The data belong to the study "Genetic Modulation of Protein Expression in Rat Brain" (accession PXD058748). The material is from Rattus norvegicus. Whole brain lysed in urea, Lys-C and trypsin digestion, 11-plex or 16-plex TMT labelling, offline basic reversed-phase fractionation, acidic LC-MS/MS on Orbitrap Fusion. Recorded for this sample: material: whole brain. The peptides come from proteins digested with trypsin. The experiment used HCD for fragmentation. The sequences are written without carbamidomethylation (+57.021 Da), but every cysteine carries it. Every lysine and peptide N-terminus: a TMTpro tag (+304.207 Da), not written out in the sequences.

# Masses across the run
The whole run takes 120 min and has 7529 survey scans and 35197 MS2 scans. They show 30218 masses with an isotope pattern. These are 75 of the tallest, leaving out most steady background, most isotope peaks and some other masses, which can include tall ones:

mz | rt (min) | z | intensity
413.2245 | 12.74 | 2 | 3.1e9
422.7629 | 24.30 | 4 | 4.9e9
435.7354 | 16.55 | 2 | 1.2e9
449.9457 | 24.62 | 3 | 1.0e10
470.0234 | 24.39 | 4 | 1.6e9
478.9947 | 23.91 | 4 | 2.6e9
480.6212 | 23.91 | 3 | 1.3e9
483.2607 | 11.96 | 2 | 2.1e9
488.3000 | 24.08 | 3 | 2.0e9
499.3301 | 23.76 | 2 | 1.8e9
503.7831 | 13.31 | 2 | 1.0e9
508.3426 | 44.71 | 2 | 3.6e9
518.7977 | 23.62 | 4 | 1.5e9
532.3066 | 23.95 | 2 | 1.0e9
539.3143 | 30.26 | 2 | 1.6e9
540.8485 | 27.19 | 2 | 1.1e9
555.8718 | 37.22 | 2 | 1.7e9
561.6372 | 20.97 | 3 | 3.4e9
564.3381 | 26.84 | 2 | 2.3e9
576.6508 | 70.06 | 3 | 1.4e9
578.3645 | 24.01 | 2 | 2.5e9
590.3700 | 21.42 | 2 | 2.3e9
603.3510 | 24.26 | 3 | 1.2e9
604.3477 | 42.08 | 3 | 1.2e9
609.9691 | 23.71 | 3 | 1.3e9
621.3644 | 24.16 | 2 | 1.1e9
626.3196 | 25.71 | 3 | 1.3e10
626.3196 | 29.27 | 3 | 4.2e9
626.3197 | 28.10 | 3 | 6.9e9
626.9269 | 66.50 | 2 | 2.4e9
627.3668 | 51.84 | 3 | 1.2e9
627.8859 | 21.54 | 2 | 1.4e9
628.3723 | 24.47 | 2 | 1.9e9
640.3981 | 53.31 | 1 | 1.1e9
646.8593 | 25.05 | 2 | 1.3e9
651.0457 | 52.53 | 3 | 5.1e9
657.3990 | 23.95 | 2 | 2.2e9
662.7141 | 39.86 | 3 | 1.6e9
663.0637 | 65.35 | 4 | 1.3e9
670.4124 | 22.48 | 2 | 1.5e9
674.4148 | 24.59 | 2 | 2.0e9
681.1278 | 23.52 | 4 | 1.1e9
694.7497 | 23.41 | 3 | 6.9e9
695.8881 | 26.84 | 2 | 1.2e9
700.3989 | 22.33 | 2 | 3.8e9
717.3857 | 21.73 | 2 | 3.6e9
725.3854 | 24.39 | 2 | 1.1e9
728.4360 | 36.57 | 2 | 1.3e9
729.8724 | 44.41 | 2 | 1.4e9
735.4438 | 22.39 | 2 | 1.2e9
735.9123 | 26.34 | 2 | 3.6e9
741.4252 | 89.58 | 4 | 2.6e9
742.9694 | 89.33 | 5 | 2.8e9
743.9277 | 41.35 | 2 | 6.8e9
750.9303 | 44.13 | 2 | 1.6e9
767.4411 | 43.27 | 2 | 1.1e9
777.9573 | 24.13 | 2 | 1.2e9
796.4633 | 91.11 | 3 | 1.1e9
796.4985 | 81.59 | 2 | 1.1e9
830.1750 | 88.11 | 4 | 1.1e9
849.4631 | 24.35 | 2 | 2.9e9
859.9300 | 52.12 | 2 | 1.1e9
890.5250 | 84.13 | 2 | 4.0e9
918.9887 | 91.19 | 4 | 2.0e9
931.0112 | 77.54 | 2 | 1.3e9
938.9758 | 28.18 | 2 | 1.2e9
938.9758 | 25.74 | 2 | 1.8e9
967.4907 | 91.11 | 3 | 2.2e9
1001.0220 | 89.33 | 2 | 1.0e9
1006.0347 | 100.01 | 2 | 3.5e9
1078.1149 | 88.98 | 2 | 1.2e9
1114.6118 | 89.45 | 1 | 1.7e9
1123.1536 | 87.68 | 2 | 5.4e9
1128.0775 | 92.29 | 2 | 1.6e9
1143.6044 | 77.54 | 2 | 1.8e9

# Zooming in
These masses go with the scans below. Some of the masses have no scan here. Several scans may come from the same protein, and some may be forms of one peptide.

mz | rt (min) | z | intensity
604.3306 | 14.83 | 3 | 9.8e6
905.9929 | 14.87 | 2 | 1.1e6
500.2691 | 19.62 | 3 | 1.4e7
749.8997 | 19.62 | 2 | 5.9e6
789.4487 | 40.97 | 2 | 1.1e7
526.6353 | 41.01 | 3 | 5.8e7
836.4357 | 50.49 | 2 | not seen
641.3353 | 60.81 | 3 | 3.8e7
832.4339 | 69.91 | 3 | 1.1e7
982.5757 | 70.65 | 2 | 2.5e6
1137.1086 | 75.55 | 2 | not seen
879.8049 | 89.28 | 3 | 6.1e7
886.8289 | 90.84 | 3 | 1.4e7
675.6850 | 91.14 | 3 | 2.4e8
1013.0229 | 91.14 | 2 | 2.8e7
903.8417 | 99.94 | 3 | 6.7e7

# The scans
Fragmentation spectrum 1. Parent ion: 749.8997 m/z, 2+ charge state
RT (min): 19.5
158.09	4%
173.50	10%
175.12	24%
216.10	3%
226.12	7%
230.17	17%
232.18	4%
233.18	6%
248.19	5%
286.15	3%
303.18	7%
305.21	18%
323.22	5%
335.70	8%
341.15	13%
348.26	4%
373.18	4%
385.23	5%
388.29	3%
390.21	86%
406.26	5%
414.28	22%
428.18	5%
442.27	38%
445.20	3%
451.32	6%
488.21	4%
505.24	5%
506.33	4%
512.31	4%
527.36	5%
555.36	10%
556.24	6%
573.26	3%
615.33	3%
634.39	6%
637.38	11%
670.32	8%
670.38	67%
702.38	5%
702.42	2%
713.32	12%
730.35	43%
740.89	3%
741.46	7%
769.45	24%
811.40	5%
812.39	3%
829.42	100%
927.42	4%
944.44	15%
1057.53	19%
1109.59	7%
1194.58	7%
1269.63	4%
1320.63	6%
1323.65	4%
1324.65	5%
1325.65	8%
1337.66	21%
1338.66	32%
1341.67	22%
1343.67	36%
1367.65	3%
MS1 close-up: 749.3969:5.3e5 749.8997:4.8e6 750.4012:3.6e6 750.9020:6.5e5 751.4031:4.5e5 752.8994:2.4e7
ID: HLDVPQDSQR
Est. probability: 0.99
Protein: Sorbin and SH3 domain-containing protein 2 (Sorbs2, O35413)
Fragment matches: 829.42 is y(7), 390.21 is y(3), 670.38 is b(3), 730.35 is y(6), 442.27 is b(1), 769.45 is b(4), 175.12 is y(1), 414.28 is a(1), 1057.53 is y(9), 305.21 is whole tag, 944.44 is y(8), 341.15 is PQD internal, 713.32 is y(6)-NH3, 555.36 is b(2), 741.46 is a(4), 303.18 is y(2), 226.12 is PQ internal, 1109.59 is b(7), 556.24 is PQDSQ internal, 505.24 is y(4), 428.18 is PQDS internal, 811.40 is y(7)-H2O, 527.36 is a(2), 488.21 is y(4)-NH3, 158.09 is y(1)-NH3, 927.42 is y(8)-NH3, 373.18 is y(3)-NH3, 216.10 is SQ internal, 812.39 is y(7)-NH3, 286.15 is y(2)-NH3, 740.89 is precursor-H2O 2+

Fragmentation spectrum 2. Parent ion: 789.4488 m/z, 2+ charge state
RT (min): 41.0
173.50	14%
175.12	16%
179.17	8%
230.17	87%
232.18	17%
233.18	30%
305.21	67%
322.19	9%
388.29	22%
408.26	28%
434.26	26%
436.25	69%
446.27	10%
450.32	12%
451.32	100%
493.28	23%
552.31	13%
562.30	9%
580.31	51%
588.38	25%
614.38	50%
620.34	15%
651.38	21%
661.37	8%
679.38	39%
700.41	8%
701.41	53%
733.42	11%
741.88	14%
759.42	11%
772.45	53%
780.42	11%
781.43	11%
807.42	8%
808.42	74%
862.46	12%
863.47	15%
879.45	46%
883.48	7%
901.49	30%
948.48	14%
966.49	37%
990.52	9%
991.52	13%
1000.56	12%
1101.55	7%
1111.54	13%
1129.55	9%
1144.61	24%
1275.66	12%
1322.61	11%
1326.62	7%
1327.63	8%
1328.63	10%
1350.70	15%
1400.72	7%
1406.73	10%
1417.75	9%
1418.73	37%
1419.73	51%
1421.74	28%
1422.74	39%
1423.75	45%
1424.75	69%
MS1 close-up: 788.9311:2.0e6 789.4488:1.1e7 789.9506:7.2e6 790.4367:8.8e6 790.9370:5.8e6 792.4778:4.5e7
ID: EWLEQHK
Est. probability: 0.90
Protein: ADP-ribose glycohydrolase MACROD1 (Macrod1, Q8K4G6)
Fragment matches: 451.32 is y(1), 305.21 is whole tag, 434.26 is b(1), 588.38 is y(2), 620.34 is b(2), 862.46 is b(4), 733.42 is b(3), 990.52 is b(5)

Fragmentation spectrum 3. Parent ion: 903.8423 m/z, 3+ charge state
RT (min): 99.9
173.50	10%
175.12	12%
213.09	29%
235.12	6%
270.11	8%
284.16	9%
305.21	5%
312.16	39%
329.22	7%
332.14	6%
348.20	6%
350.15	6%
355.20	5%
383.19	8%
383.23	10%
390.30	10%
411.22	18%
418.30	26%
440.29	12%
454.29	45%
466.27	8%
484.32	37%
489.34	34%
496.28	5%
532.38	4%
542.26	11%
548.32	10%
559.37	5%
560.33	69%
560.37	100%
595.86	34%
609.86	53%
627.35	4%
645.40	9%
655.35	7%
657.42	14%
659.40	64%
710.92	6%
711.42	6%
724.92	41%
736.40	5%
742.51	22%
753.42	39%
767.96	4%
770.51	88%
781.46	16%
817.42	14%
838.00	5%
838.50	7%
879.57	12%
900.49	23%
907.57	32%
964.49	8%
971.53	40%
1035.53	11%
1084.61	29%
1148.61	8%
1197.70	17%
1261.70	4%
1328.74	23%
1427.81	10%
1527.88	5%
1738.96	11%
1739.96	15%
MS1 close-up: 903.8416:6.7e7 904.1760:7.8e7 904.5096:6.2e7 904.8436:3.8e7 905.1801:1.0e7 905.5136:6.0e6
ID: LAAPIHPDVVMLIAFPGDILM(+15.99)R
Est. probability: 0.99
Protein: Excitatory amino acid transporter 2 (Slc1a2, P31596)
Fragment matches: 560.37 is b(3), 770.51 is b(5), 560.33 is b(8) 2+, 659.40 is b(10) 2+, 609.86 is b(9) 2+, 454.29 is b(6) 2+, 724.92 is b(11) 2+, 971.53 is y(9)-CH4SO, 312.16 is PDV internal, 753.42 is y(7)-CH4SO, 484.32 is y(4)-CH4SO, 489.34 is b(2), 907.57 is b(6), 1084.61 is y(10)-CH4SO, 213.09 is PD internal, 418.30 is b(1), 1328.74 is y(12)-CH4SO, 900.49 is y(8)-CH4SO, 742.51 is a(5), 411.22 is PDVV internal, 1197.70 is y(11)-CH4SO, 781.46 is b(12) 2+, 1739.96 is y(16)-CH4SO M+1, 657.42 is b(4), 817.42 is y(7), 879.57 is a(6), 175.12 is y(1), 1035.53 is y(9), 1738.96 is y(16)-CH4SO, 542.26 is PDVVM internal, 1427.81 is y(13)-CH4SO, 390.30 is a(1), 548.32 is y(4), 270.11 is PGD internal, 383.19 is PGDI internal, 1148.61 is y(10), 964.49 is y(8), 655.35 is PDVVML internal, 838.50 is b(13) 2+ M+1, 350.15 is HPD internal, 235.12 is HP internal, 348.20 is PIH internal, 496.28 is PGDIL internal, 838.00 is b(13) 2+, 305.21 is whole tag, 532.38 is a(3), 1261.70 is y(11)

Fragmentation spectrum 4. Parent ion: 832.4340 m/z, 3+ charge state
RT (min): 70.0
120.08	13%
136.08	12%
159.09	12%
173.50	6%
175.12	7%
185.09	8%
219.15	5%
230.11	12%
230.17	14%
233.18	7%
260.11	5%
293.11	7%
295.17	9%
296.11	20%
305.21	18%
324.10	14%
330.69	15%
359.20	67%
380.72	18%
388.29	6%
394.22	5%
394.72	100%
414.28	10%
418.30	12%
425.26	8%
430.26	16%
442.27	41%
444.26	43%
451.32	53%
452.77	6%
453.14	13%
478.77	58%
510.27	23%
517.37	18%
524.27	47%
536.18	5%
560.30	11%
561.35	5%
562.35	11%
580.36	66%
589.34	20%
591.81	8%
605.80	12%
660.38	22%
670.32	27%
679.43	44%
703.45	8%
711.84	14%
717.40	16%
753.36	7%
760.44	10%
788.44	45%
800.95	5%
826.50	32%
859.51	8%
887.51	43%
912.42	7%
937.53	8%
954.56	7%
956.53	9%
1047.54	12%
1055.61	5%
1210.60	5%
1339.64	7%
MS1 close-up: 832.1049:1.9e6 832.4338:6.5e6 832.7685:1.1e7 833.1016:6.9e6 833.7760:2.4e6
ID: HFAGAVCYETTQFVEK
Est. probability: 0.99
Protein: Unconventional myosin-VI (Myo6, A0A8I6ACM8)
Fragment matches: 394.72 is b(5) 2+, 359.20 is b(4) 2+, 580.36 is y(2), 451.32 is y(1), 524.27 is b(7) 2+, 788.44 is b(5), 679.43 is y(3), 887.51 is b(6), 444.26 is b(6) 2+, 442.27 is b(1), 826.50 is y(4), 670.32 is b(9) 2+, 660.38 is b(3), 589.34 is b(2), 296.11 is CY-CO internal, 305.21 is whole tag, 717.40 is b(4), 330.69 is b(3) 2+, 324.10 is CY internal, 711.84 is b(10)-H2O 2+, 453.14 is CYE internal, 120.08 is F immonium, 136.08 is Y immonium, 1047.54 is b(7), 605.80 is b(8) 2+, 230.11 is TQ internal, 562.35 is y(2)-H2O, 760.44 is a(5), 414.28 is a(1), 295.17 is b(2) 2+, 937.53 is y(5)-NH3, 859.51 is a(6), 954.56 is y(5), 293.11 is YE internal, 1339.64 is b(9), 1055.61 is y(6), 561.35 is a(2), 260.11 is VC internal, 1210.60 is b(8)

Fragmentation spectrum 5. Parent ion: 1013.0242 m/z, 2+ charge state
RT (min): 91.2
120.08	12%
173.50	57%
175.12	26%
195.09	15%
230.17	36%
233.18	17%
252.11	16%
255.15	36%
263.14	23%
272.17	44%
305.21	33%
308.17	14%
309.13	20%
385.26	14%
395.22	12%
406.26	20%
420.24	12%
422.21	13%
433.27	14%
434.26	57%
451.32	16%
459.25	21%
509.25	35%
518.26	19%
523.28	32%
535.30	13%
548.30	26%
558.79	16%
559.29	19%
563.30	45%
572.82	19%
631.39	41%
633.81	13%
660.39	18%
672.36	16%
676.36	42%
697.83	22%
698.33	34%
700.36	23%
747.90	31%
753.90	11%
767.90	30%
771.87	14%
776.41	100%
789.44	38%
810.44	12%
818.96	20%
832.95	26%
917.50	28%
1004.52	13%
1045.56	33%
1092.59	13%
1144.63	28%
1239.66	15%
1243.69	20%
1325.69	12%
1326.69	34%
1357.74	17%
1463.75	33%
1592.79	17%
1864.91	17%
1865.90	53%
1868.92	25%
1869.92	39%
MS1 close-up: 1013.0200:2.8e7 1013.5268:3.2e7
ID: EEHSFTVMEFVLPR
Est. probability: 0.99
Protein: Murinoglobulin-1 (Mug1, Q03626) (or a close relative)
Fragment matches: 434.26 is b(1), 563.30 is b(2), 272.17 is y(2), 631.39 is y(5), 255.15 is y(2)-NH3, 698.33 is b(9) 2+ M+1, 305.21 is whole tag, 175.12 is y(1), 700.36 is b(3), 697.83 is b(9) 2+, 406.26 is a(1), 559.29 is b(7)-H2O 2+ M+1, 558.79 is b(7)-H2O 2+, 672.36 is a(3), 385.26 is y(3), 535.30 is a(2), 1004.52 is precursor-NH3 2+, 1325.69 is y(11), 120.08 is F immonium

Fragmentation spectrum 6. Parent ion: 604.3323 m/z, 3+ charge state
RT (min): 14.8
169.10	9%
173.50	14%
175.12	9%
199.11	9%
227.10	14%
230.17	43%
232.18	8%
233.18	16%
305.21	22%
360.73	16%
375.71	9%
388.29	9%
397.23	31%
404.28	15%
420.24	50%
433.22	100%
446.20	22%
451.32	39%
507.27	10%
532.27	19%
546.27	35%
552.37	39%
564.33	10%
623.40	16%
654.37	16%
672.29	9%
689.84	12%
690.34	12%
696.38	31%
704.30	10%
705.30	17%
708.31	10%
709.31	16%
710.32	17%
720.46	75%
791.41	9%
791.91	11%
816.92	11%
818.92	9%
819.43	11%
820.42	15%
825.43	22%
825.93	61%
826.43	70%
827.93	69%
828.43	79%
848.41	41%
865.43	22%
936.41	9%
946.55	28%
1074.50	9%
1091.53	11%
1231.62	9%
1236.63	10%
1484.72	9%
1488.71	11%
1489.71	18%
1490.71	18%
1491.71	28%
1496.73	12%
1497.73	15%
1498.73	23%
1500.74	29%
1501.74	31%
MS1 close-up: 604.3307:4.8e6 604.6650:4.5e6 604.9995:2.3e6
ID: DSSRDPEPATK
Est. probability: 0.99
Protein: ADP-ribosylation factor GTPase-activating protein 3 (Arfgap3, Q4KLN7)
Fragment matches: 433.22 is b(5) 2+, 720.46 is y(4), 420.24 is b(1), 848.41 is b(5)-NH3, 451.32 is y(1), 552.37 is y(2), 546.27 is b(7) 2+, 696.38 is y(10) 2+, 946.55 is y(6), 305.21 is whole tag, 865.43 is b(5), 446.20 is SSRD internal, 623.40 is y(3), 360.73 is y(4) 2+, 1091.53 is b(7), 507.27 is b(2), 375.71 is b(4) 2+, 1074.50 is b(7)-NH3

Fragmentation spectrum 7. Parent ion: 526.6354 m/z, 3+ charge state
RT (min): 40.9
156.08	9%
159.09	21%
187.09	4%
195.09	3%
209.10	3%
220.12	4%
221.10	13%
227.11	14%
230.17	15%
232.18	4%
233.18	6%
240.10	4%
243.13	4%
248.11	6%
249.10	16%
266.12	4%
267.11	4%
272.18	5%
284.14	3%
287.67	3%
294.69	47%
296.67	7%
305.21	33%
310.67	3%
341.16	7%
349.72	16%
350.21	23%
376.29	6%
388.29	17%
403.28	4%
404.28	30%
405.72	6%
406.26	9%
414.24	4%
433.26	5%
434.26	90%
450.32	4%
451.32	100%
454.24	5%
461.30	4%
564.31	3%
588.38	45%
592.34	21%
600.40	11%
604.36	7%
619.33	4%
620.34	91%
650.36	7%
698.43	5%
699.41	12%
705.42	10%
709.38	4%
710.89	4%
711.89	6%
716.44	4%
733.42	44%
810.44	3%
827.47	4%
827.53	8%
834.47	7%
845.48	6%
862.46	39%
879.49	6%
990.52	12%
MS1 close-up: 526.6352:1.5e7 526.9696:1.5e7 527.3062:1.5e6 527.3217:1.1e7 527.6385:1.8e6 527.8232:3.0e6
Same neutral mass as scan 2, at another charge and at about the same time. The peaks in common include scan 2's b(1), b(2), b(3), b(4), b(5), y(1) and y(2).
ID: EWLEQHK
Est. probability: 0.99
Protein: ADP-ribose glycohydrolase MACROD1 (Macrod1, Q8K4G6)
Fragment matches: 451.32 is y(1), 620.34 is b(2), 434.26 is b(1), 294.69 is y(2) 2+, 588.38 is y(2), 733.42 is b(3), 862.46 is b(4), 305.21 is whole tag, 350.21 is y(3)-NH3 2+, 592.34 is a(2), 159.09 is W immonium, 699.41 is y(3)-NH3, 990.52 is b(5), 705.42 is a(3), 406.26 is a(1), 834.47 is a(4), 845.48 is y(4), 698.43 is y(3)-H2O, 827.47 is y(4)-H2O, 716.44 is y(3), 414.24 is y(4)-H2O 2+, 266.12 is QH internal, 243.13 is LE internal, 564.31 is y(6)-NH3 2+

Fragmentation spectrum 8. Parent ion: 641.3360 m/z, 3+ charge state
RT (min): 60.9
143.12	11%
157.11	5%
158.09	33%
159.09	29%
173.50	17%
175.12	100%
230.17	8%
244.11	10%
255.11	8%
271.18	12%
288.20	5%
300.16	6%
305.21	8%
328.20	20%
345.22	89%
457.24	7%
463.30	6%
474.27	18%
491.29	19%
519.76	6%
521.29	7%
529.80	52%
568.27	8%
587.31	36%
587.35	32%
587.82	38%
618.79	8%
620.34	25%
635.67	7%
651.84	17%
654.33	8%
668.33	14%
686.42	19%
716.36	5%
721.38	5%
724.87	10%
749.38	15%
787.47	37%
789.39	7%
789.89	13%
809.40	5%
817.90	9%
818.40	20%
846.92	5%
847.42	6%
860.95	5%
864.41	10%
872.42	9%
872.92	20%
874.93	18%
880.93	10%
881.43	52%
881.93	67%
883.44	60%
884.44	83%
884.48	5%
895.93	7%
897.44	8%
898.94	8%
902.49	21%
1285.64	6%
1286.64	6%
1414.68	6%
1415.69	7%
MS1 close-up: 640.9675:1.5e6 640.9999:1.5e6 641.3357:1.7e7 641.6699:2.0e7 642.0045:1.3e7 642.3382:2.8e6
ID: WEEDRDTVIEGLR
Est. probability: 0.99
Protein: 1-acylglycerol-3-phosphate O-acyltransferase 3 (Predicted), isoform CRA_b (Agpat3, A6JK33)
Fragment matches: 175.12 is y(1), 345.22 is y(3), 529.80 is y(9) 2+, 587.82 is y(10) 2+ M+1, 787.47 is y(7), 587.31 is y(10) 2+, 158.09 is y(1)-NH3, 587.35 is y(5), 159.09 is W immonium, 620.34 is b(2), 902.49 is y(8), 328.20 is y(3)-NH3, 686.42 is y(6), 491.29 is b(1), 474.27 is y(4), 651.84 is y(11) 2+, 749.38 is b(3), 668.33 is b(8) 2+, 271.18 is y(2)-NH3, 724.87 is b(9) 2+, 864.41 is b(4), 817.90 is b(11) 2+, 568.27 is b(6) 2+, 305.21 is whole tag, 618.79 is b(7) 2+, 457.24 is y(4)-NH3, 521.29 is y(9)-NH3 2+, 1415.69 is y(12)-NH3 M+1, 635.67 is precursor-NH3 3+, 789.39 is b(10) 2+, 1286.64 is y(11)-NH3 M+1, 1285.64 is y(11)-NH3, 1414.68 is y(12)-NH3, 300.16 is IEG internal, 463.30 is a(1), 288.20 is y(2), 721.38 is a(3), 884.48 is y(8)-H2O, 716.36 is y(12) 2+, 157.11 is y(1)-H2O

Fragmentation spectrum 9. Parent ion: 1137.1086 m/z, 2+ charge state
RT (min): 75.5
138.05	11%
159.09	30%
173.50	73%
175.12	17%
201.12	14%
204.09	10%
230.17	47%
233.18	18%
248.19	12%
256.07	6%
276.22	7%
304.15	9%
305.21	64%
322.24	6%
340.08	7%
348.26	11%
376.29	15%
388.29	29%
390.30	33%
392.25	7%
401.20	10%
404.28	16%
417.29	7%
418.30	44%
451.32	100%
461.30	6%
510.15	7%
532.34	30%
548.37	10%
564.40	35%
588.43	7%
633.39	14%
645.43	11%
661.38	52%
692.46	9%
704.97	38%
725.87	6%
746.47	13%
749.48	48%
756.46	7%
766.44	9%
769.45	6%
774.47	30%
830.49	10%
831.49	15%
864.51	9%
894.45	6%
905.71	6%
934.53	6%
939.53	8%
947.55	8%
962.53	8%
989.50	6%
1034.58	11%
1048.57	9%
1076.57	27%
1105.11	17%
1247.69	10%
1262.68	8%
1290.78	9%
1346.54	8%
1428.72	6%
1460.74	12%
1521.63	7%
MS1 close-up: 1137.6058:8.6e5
ID: LNEIGMNVSM(+15.99)DGQLK
Est. probability: 0.99
Protein: Microtubule-associated protein (Map4, A0A8I5ZRQ1)
Fragment matches: 451.32 is y(1), 305.21 is whole tag, 661.38 is b(3), 749.48 is y(4), 418.30 is b(1), 564.40 is y(2), 390.30 is a(1), 532.34 is b(2), 774.47 is b(4), 1076.57 is b(7), 1105.11 is precursor-CH4SO 2+, 831.49 is b(5), 633.39 is a(3), 746.47 is a(4), 1460.74 is b(11)-CH4SO, 1034.58 is y(7)-CH4SO, 1247.69 is y(9)-CH4SO, 864.51 is y(5), 692.46 is y(3), 1048.57 is a(7), 947.55 is y(6)-CH4SO, 1262.68 is b(9), 962.53 is b(6), 756.46 is b(4)-H2O, 934.53 is a(6)

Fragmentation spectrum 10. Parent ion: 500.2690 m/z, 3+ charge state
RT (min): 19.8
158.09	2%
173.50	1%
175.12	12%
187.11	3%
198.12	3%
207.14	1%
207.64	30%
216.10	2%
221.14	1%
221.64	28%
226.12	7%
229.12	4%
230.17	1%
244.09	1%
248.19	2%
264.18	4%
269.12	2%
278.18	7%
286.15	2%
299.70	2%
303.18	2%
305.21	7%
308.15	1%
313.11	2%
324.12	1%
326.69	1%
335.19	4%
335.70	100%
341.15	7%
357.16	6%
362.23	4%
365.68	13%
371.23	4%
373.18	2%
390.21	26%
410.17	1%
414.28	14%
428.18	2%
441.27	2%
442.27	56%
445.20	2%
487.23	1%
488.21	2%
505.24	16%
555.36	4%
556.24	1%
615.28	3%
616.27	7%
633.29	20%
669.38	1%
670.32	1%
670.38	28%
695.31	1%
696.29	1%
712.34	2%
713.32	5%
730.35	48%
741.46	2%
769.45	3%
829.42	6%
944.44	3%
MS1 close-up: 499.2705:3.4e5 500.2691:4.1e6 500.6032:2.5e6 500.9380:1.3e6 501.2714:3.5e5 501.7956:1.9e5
Same neutral mass as scan 1, in a different charge state and at about the same time. The peaks in common include that scan's b(4), y(1), y(2), y(3), y(4), y(6), y(7) and y(8).
ID: HLDVPQDSQR
Est. probability: 0.99
Protein: Sorbin and SH3 domain-containing protein 2 (Sorbs2, O35413)
Fragment matches: 335.70 is b(3) 2+, 442.27 is b(1), 730.35 is y(6), 670.38 is b(3), 221.64 is b(1) 2+, 390.21 is y(3), 633.29 is y(5), 505.24 is y(4), 414.28 is a(1), 365.68 is y(6) 2+, 175.12 is y(1), 616.27 is y(5)-NH3, 278.18 is b(2) 2+, 226.12 is PQ internal, 341.15 is PQD internal, 305.21 is whole tag, 357.16 is y(6)-NH3 2+, 829.42 is y(7), 713.32 is y(6)-NH3, 229.12 is LD internal, 555.36 is b(2), 944.44 is y(8), 198.12 is PQ-CO internal, 769.45 is b(4), 615.28 is y(5)-H2O, 286.15 is y(2)-NH3, 488.21 is y(4)-NH3, 741.46 is a(4), 303.18 is y(2), 158.09 is y(1)-NH3, 712.34 is y(6)-H2O, 216.10 is SQ internal, 373.18 is y(3)-NH3, 428.18 is PQDS internal, 556.24 is PQDSQ internal, 326.69 is b(3)-H2O 2+, 244.09 is QD internal, 487.23 is y(4)-H2O, 308.15 is y(5)-H2O 2+

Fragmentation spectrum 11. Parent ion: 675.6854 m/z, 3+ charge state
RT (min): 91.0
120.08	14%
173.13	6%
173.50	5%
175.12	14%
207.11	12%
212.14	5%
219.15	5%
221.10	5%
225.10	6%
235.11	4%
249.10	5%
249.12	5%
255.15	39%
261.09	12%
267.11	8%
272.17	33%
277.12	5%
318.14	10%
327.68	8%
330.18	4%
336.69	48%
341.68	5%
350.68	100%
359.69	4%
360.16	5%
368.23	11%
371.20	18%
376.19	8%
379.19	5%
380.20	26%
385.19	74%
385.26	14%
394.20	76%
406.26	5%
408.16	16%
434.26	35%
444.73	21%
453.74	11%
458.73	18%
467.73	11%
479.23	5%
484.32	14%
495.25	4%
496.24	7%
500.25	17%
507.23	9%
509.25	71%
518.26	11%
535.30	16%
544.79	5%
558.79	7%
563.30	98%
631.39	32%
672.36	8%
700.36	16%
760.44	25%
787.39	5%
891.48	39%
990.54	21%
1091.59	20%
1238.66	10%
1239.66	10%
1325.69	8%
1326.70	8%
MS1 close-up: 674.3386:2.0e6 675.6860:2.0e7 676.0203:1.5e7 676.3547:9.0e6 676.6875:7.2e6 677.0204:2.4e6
The same neutral mass as scan 5, at another charge and at about the same time. Shared peaks include that scan's b(1), b(2), b(3), y(1), y(2), y(3), y(5) and y(11).
ID: EEHSFTVMEFVLPR
Est. probability: 0.99
Protein: Murinoglobulin-1 (Mug1, Q03626) (or a close relative)
Fragment matches: 350.68 is b(3) 2+, 563.30 is b(2), 394.20 is b(4) 2+, 385.19 is b(4)-H2O 2+, 509.25 is b(6)-H2O 2+, 891.48 is y(7), 255.15 is y(2)-NH3, 434.26 is b(1), 272.17 is y(2), 631.39 is y(5), 760.44 is y(6), 990.54 is y(8), 1091.59 is y(9), 458.73 is b(5)-H2O 2+, 700.36 is b(3), 535.30 is a(2), 408.16 is MEF internal, 120.08 is F immonium, 175.12 is y(1), 484.32 is y(4), 385.26 is y(3), 207.11 is SF-CO internal, 261.09 is ME internal, 467.73 is b(5) 2+, 368.23 is y(3)-NH3, 518.26 is b(6) 2+, 1239.66 is y(10) M+1, 1238.66 is y(10), 507.23 is VMEF internal, 376.19 is EFV internal, 1326.70 is y(11) M+1, 267.11 is EH internal, 672.36 is a(3), 1325.69 is y(11), 558.79 is b(7)-H2O 2+, 225.10 is HS internal, 249.12 is FT internal, 277.12 is EF internal, 341.68 is b(3)-H2O 2+, 406.26 is a(1), 787.39 is b(4), 479.23 is FTVM internal, 249.10 is EH-H2O internal, 360.16 is VME internal, 235.11 is SF internal

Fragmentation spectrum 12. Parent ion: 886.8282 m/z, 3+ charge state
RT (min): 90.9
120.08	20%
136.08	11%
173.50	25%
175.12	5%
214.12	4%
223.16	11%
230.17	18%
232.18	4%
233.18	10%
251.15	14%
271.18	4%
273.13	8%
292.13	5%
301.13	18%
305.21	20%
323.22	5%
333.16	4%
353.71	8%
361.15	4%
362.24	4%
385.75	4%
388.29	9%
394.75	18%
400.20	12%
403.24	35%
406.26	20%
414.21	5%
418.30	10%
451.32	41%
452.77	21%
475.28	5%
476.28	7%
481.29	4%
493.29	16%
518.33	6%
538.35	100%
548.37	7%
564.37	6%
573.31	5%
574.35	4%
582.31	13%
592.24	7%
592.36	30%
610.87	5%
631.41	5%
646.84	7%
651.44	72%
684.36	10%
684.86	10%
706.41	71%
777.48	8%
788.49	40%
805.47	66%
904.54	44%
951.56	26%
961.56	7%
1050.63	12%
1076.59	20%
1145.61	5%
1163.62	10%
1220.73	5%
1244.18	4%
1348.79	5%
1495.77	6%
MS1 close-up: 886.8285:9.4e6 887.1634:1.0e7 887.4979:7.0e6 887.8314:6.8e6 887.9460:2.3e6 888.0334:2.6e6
ID: TSVNVVGDSFGAGIVYHLSK
Est. probability: 0.99
Protein: Excitatory amino acid transporter 2 (Slc1a2, P31596)
Fragment matches: 538.35 is y(2), 651.44 is y(3), 706.41 is b(4), 805.47 is b(5), 904.54 is b(6), 451.32 is y(1), 788.49 is y(4), 592.36 is b(3), 951.56 is y(5), 1076.59 is b(8), 305.21 is whole tag, 120.08 is F immonium, 406.26 is b(1), 301.13 is YH internal, 394.75 is y(4) 2+, 493.29 is b(2), 251.15 is HL internal, 1050.63 is y(6), 400.20 is VYH internal, 223.16 is HL-CO internal, 136.08 is Y immonium, 1163.62 is b(9), 777.48 is a(5), 273.13 is YH-CO internal, 476.28 is y(5) 2+, 961.56 is b(7), 1495.77 is b(13), 564.37 is a(3), 475.28 is b(2)-H2O, 292.13 is SFG internal, 1220.73 is y(8), 1348.79 is y(10), 610.87 is y(8) 2+, 1145.61 is b(9)-H2O, 414.21 is YHL internal, 574.35 is b(3)-H2O, 333.16 is FGAG internal, 385.75 is y(4)-H2O 2+, 214.12 is VN internal

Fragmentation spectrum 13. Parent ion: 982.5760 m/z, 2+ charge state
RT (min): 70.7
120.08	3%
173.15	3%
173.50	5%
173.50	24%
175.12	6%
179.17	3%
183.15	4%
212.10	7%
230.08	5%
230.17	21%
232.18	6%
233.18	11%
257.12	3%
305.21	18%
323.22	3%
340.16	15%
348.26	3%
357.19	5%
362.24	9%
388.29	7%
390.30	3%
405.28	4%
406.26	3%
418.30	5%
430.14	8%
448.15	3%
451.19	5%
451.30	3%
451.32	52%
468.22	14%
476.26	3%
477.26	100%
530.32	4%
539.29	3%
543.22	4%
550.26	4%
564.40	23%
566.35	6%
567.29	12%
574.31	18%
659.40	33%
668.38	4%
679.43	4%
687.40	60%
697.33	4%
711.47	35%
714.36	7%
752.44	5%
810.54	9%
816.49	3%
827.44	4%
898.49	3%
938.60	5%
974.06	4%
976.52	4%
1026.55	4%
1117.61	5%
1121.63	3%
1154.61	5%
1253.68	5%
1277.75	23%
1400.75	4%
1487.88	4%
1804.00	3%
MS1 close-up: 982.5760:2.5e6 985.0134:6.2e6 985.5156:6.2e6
ID: GDPIPNQQVFIK
Est. probability: 0.99
Protein: a variant or close relative of Murinoglobulin-1 (Mug1, Q03626)
Fragment matches: 477.26 is b(2), 687.40 is b(4), 451.32 is y(1), 711.47 is y(3), 659.40 is a(4), 564.40 is y(2), 1277.75 is y(8), 305.21 is whole tag, 574.31 is b(3), 340.16 is PNQ internal, 468.22 is PNQQ internal, 567.29 is PNQQV internal, 362.24 is b(1), 810.54 is y(4), 212.10 is PN internal, 714.36 is PNQQVF internal, 938.60 is y(5), 1253.68 is b(9), 1154.61 is b(8), 1026.55 is b(7), 974.06 is precursor-NH3 2+, 1487.88 is y(10), 1400.75 is b(10), 898.49 is b(6), 257.12 is QQ internal, 120.08 is F immonium

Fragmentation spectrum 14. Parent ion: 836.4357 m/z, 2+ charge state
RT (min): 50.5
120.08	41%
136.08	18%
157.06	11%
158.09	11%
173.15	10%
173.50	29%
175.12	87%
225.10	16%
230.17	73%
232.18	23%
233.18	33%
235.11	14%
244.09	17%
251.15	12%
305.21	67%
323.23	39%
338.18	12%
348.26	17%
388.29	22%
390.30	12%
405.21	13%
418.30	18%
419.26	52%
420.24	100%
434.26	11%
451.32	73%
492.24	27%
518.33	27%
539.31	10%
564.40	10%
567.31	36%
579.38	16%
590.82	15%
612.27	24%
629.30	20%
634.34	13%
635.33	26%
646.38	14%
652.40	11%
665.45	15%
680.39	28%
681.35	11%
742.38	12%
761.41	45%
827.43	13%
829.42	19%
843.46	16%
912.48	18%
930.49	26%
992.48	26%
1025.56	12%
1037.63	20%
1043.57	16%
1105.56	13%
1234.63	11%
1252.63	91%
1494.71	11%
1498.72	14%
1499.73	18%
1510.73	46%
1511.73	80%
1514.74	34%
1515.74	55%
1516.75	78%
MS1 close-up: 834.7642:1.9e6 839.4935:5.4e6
ID: DFIYSLHSTER
Est. probability: 0.99
Protein: RGD1563224 protein (Tmem65, A1L1L9)
Fragment matches: 420.24 is b(1), 1252.63 is y(10), 175.12 is y(1), 305.21 is whole tag, 120.08 is F immonium, 567.31 is b(2), 680.39 is b(3), 492.24 is y(4), 992.48 is y(8), 930.49 is b(5), 612.27 is y(5)-NH3, 629.30 is y(5), 829.42 is y(7), 912.48 is b(5)-H2O, 136.08 is Y immonium, 843.46 is b(4), 1043.57 is b(6), 225.10 is HS internal, 590.82 is b(7) 2+, 634.34 is b(8) 2+, 1105.56 is y(9), 827.43 is precursor-H2O 2+, 405.21 is y(3), 338.18 is SLH internal, 742.38 is y(6), 251.15 is LH internal, 1025.56 is b(6)-H2O, 652.40 is a(3), 1234.63 is y(10)-H2O, 158.09 is y(1)-NH3, 539.31 is a(2)

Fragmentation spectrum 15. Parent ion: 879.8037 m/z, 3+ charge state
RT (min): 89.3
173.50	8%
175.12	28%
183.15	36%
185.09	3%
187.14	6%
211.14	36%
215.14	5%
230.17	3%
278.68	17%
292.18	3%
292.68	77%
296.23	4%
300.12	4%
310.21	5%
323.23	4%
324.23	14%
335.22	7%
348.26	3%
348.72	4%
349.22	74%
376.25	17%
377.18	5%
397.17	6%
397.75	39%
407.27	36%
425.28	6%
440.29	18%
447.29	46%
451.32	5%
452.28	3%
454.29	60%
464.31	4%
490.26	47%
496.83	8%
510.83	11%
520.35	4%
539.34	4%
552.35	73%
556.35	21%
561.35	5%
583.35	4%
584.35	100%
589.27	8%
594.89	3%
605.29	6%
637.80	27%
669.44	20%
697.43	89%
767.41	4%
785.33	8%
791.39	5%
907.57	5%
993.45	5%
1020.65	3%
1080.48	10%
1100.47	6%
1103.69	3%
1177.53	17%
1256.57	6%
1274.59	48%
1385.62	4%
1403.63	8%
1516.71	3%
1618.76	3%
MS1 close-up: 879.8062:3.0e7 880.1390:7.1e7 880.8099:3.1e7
ID: AAHLPLLTIEPPSDSSVDLSDR
Est. probability: 0.99
Protein: IQ motif and Sec7 domain ArfGEF 2 (Iqsec2, A0A8I6GKX8)
Fragment matches: 584.35 is b(3), 697.43 is b(4), 292.68 is b(3) 2+, 349.22 is b(4) 2+, 552.35 is b(8)-H2O 2+, 454.29 is b(6) 2+, 1274.59 is y(12), 490.26 is y(4), 447.29 is b(2), 397.75 is b(5) 2+, 211.14 is LP internal, 183.15 is LP-CO internal, 175.12 is y(1), 637.80 is y(12) 2+, 556.35 is a(3), 669.44 is a(4), 376.25 is b(1), 1177.53 is y(11), 324.23 is LPL internal, 510.83 is b(7) 2+, 1080.48 is y(10), 589.27 is y(11) 2+, 1403.63 is y(13), 1256.57 is y(12)-H2O, 397.17 is PPSD internal, 605.29 is y(5), 425.28 is PLLT internal, 187.14 is LT-CO internal, 561.35 is b(8) 2+, 907.57 is b(6), 791.39 is y(7), 215.14 is LT internal, 377.18 is y(3), 993.45 is y(9), 1385.62 is y(13)-H2O, 300.12 is PSD internal, 1516.71 is y(14), 1103.69 is b(8)-H2O, 185.09 is PS internal, 348.26 is a(1), 1020.65 is b(7)

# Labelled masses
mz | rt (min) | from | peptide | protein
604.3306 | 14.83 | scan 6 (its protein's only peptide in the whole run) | DSSRDPEPATK | Arfgap3 (rests on one peptide)
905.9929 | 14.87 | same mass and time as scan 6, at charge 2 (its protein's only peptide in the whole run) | DSSRDPEPATK | Arfgap3 (rests on one peptide)
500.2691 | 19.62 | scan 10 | HLDVPQDSQR | Sorbs2
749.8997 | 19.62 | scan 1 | HLDVPQDSQR | Sorbs2
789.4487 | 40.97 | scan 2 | EWLEQHK | Macrod1
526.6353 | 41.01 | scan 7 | EWLEQHK | Macrod1
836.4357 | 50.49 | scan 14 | DFIYSLHSTER | Tmem65
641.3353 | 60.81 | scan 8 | WEEDRDTVIEGLR | Agpat3
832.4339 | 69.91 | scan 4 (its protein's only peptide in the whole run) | HFAGAVCYETTQFVEK | Myo6 (rests on one peptide)
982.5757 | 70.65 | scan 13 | GDPIPNQQVFIK | a variant or close relative of Mug1
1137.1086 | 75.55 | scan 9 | LNEIGMNVSM(+15.99)DGQLK | Map4
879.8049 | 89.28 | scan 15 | AAHLPLLTIEPPSDSSVDLSDR | Iqsec2
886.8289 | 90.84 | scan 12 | TSVNVVGDSFGAGIVYHLSK | Slc1a2
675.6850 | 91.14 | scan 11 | EEHSFTVMEFVLPR | Mug1 (or a close relative)
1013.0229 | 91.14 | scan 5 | EEHSFTVMEFVLPR | Mug1 (or a close relative)
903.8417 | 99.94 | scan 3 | LAAPIHPDVVMLIAFPGDILM(+15.99)R | Slc1a2

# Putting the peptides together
- Scans 3 and 12: 2 peptides of Excitatory amino acid transporter 2 (Slc1a2, P31596). These scans cover residues 66-87 and 478-497 of its 573 residues.
- Scans 5, 11 and 13: 2 peptides of Murinoglobulin-1 (Mug1, Q03626) or of its close relatives.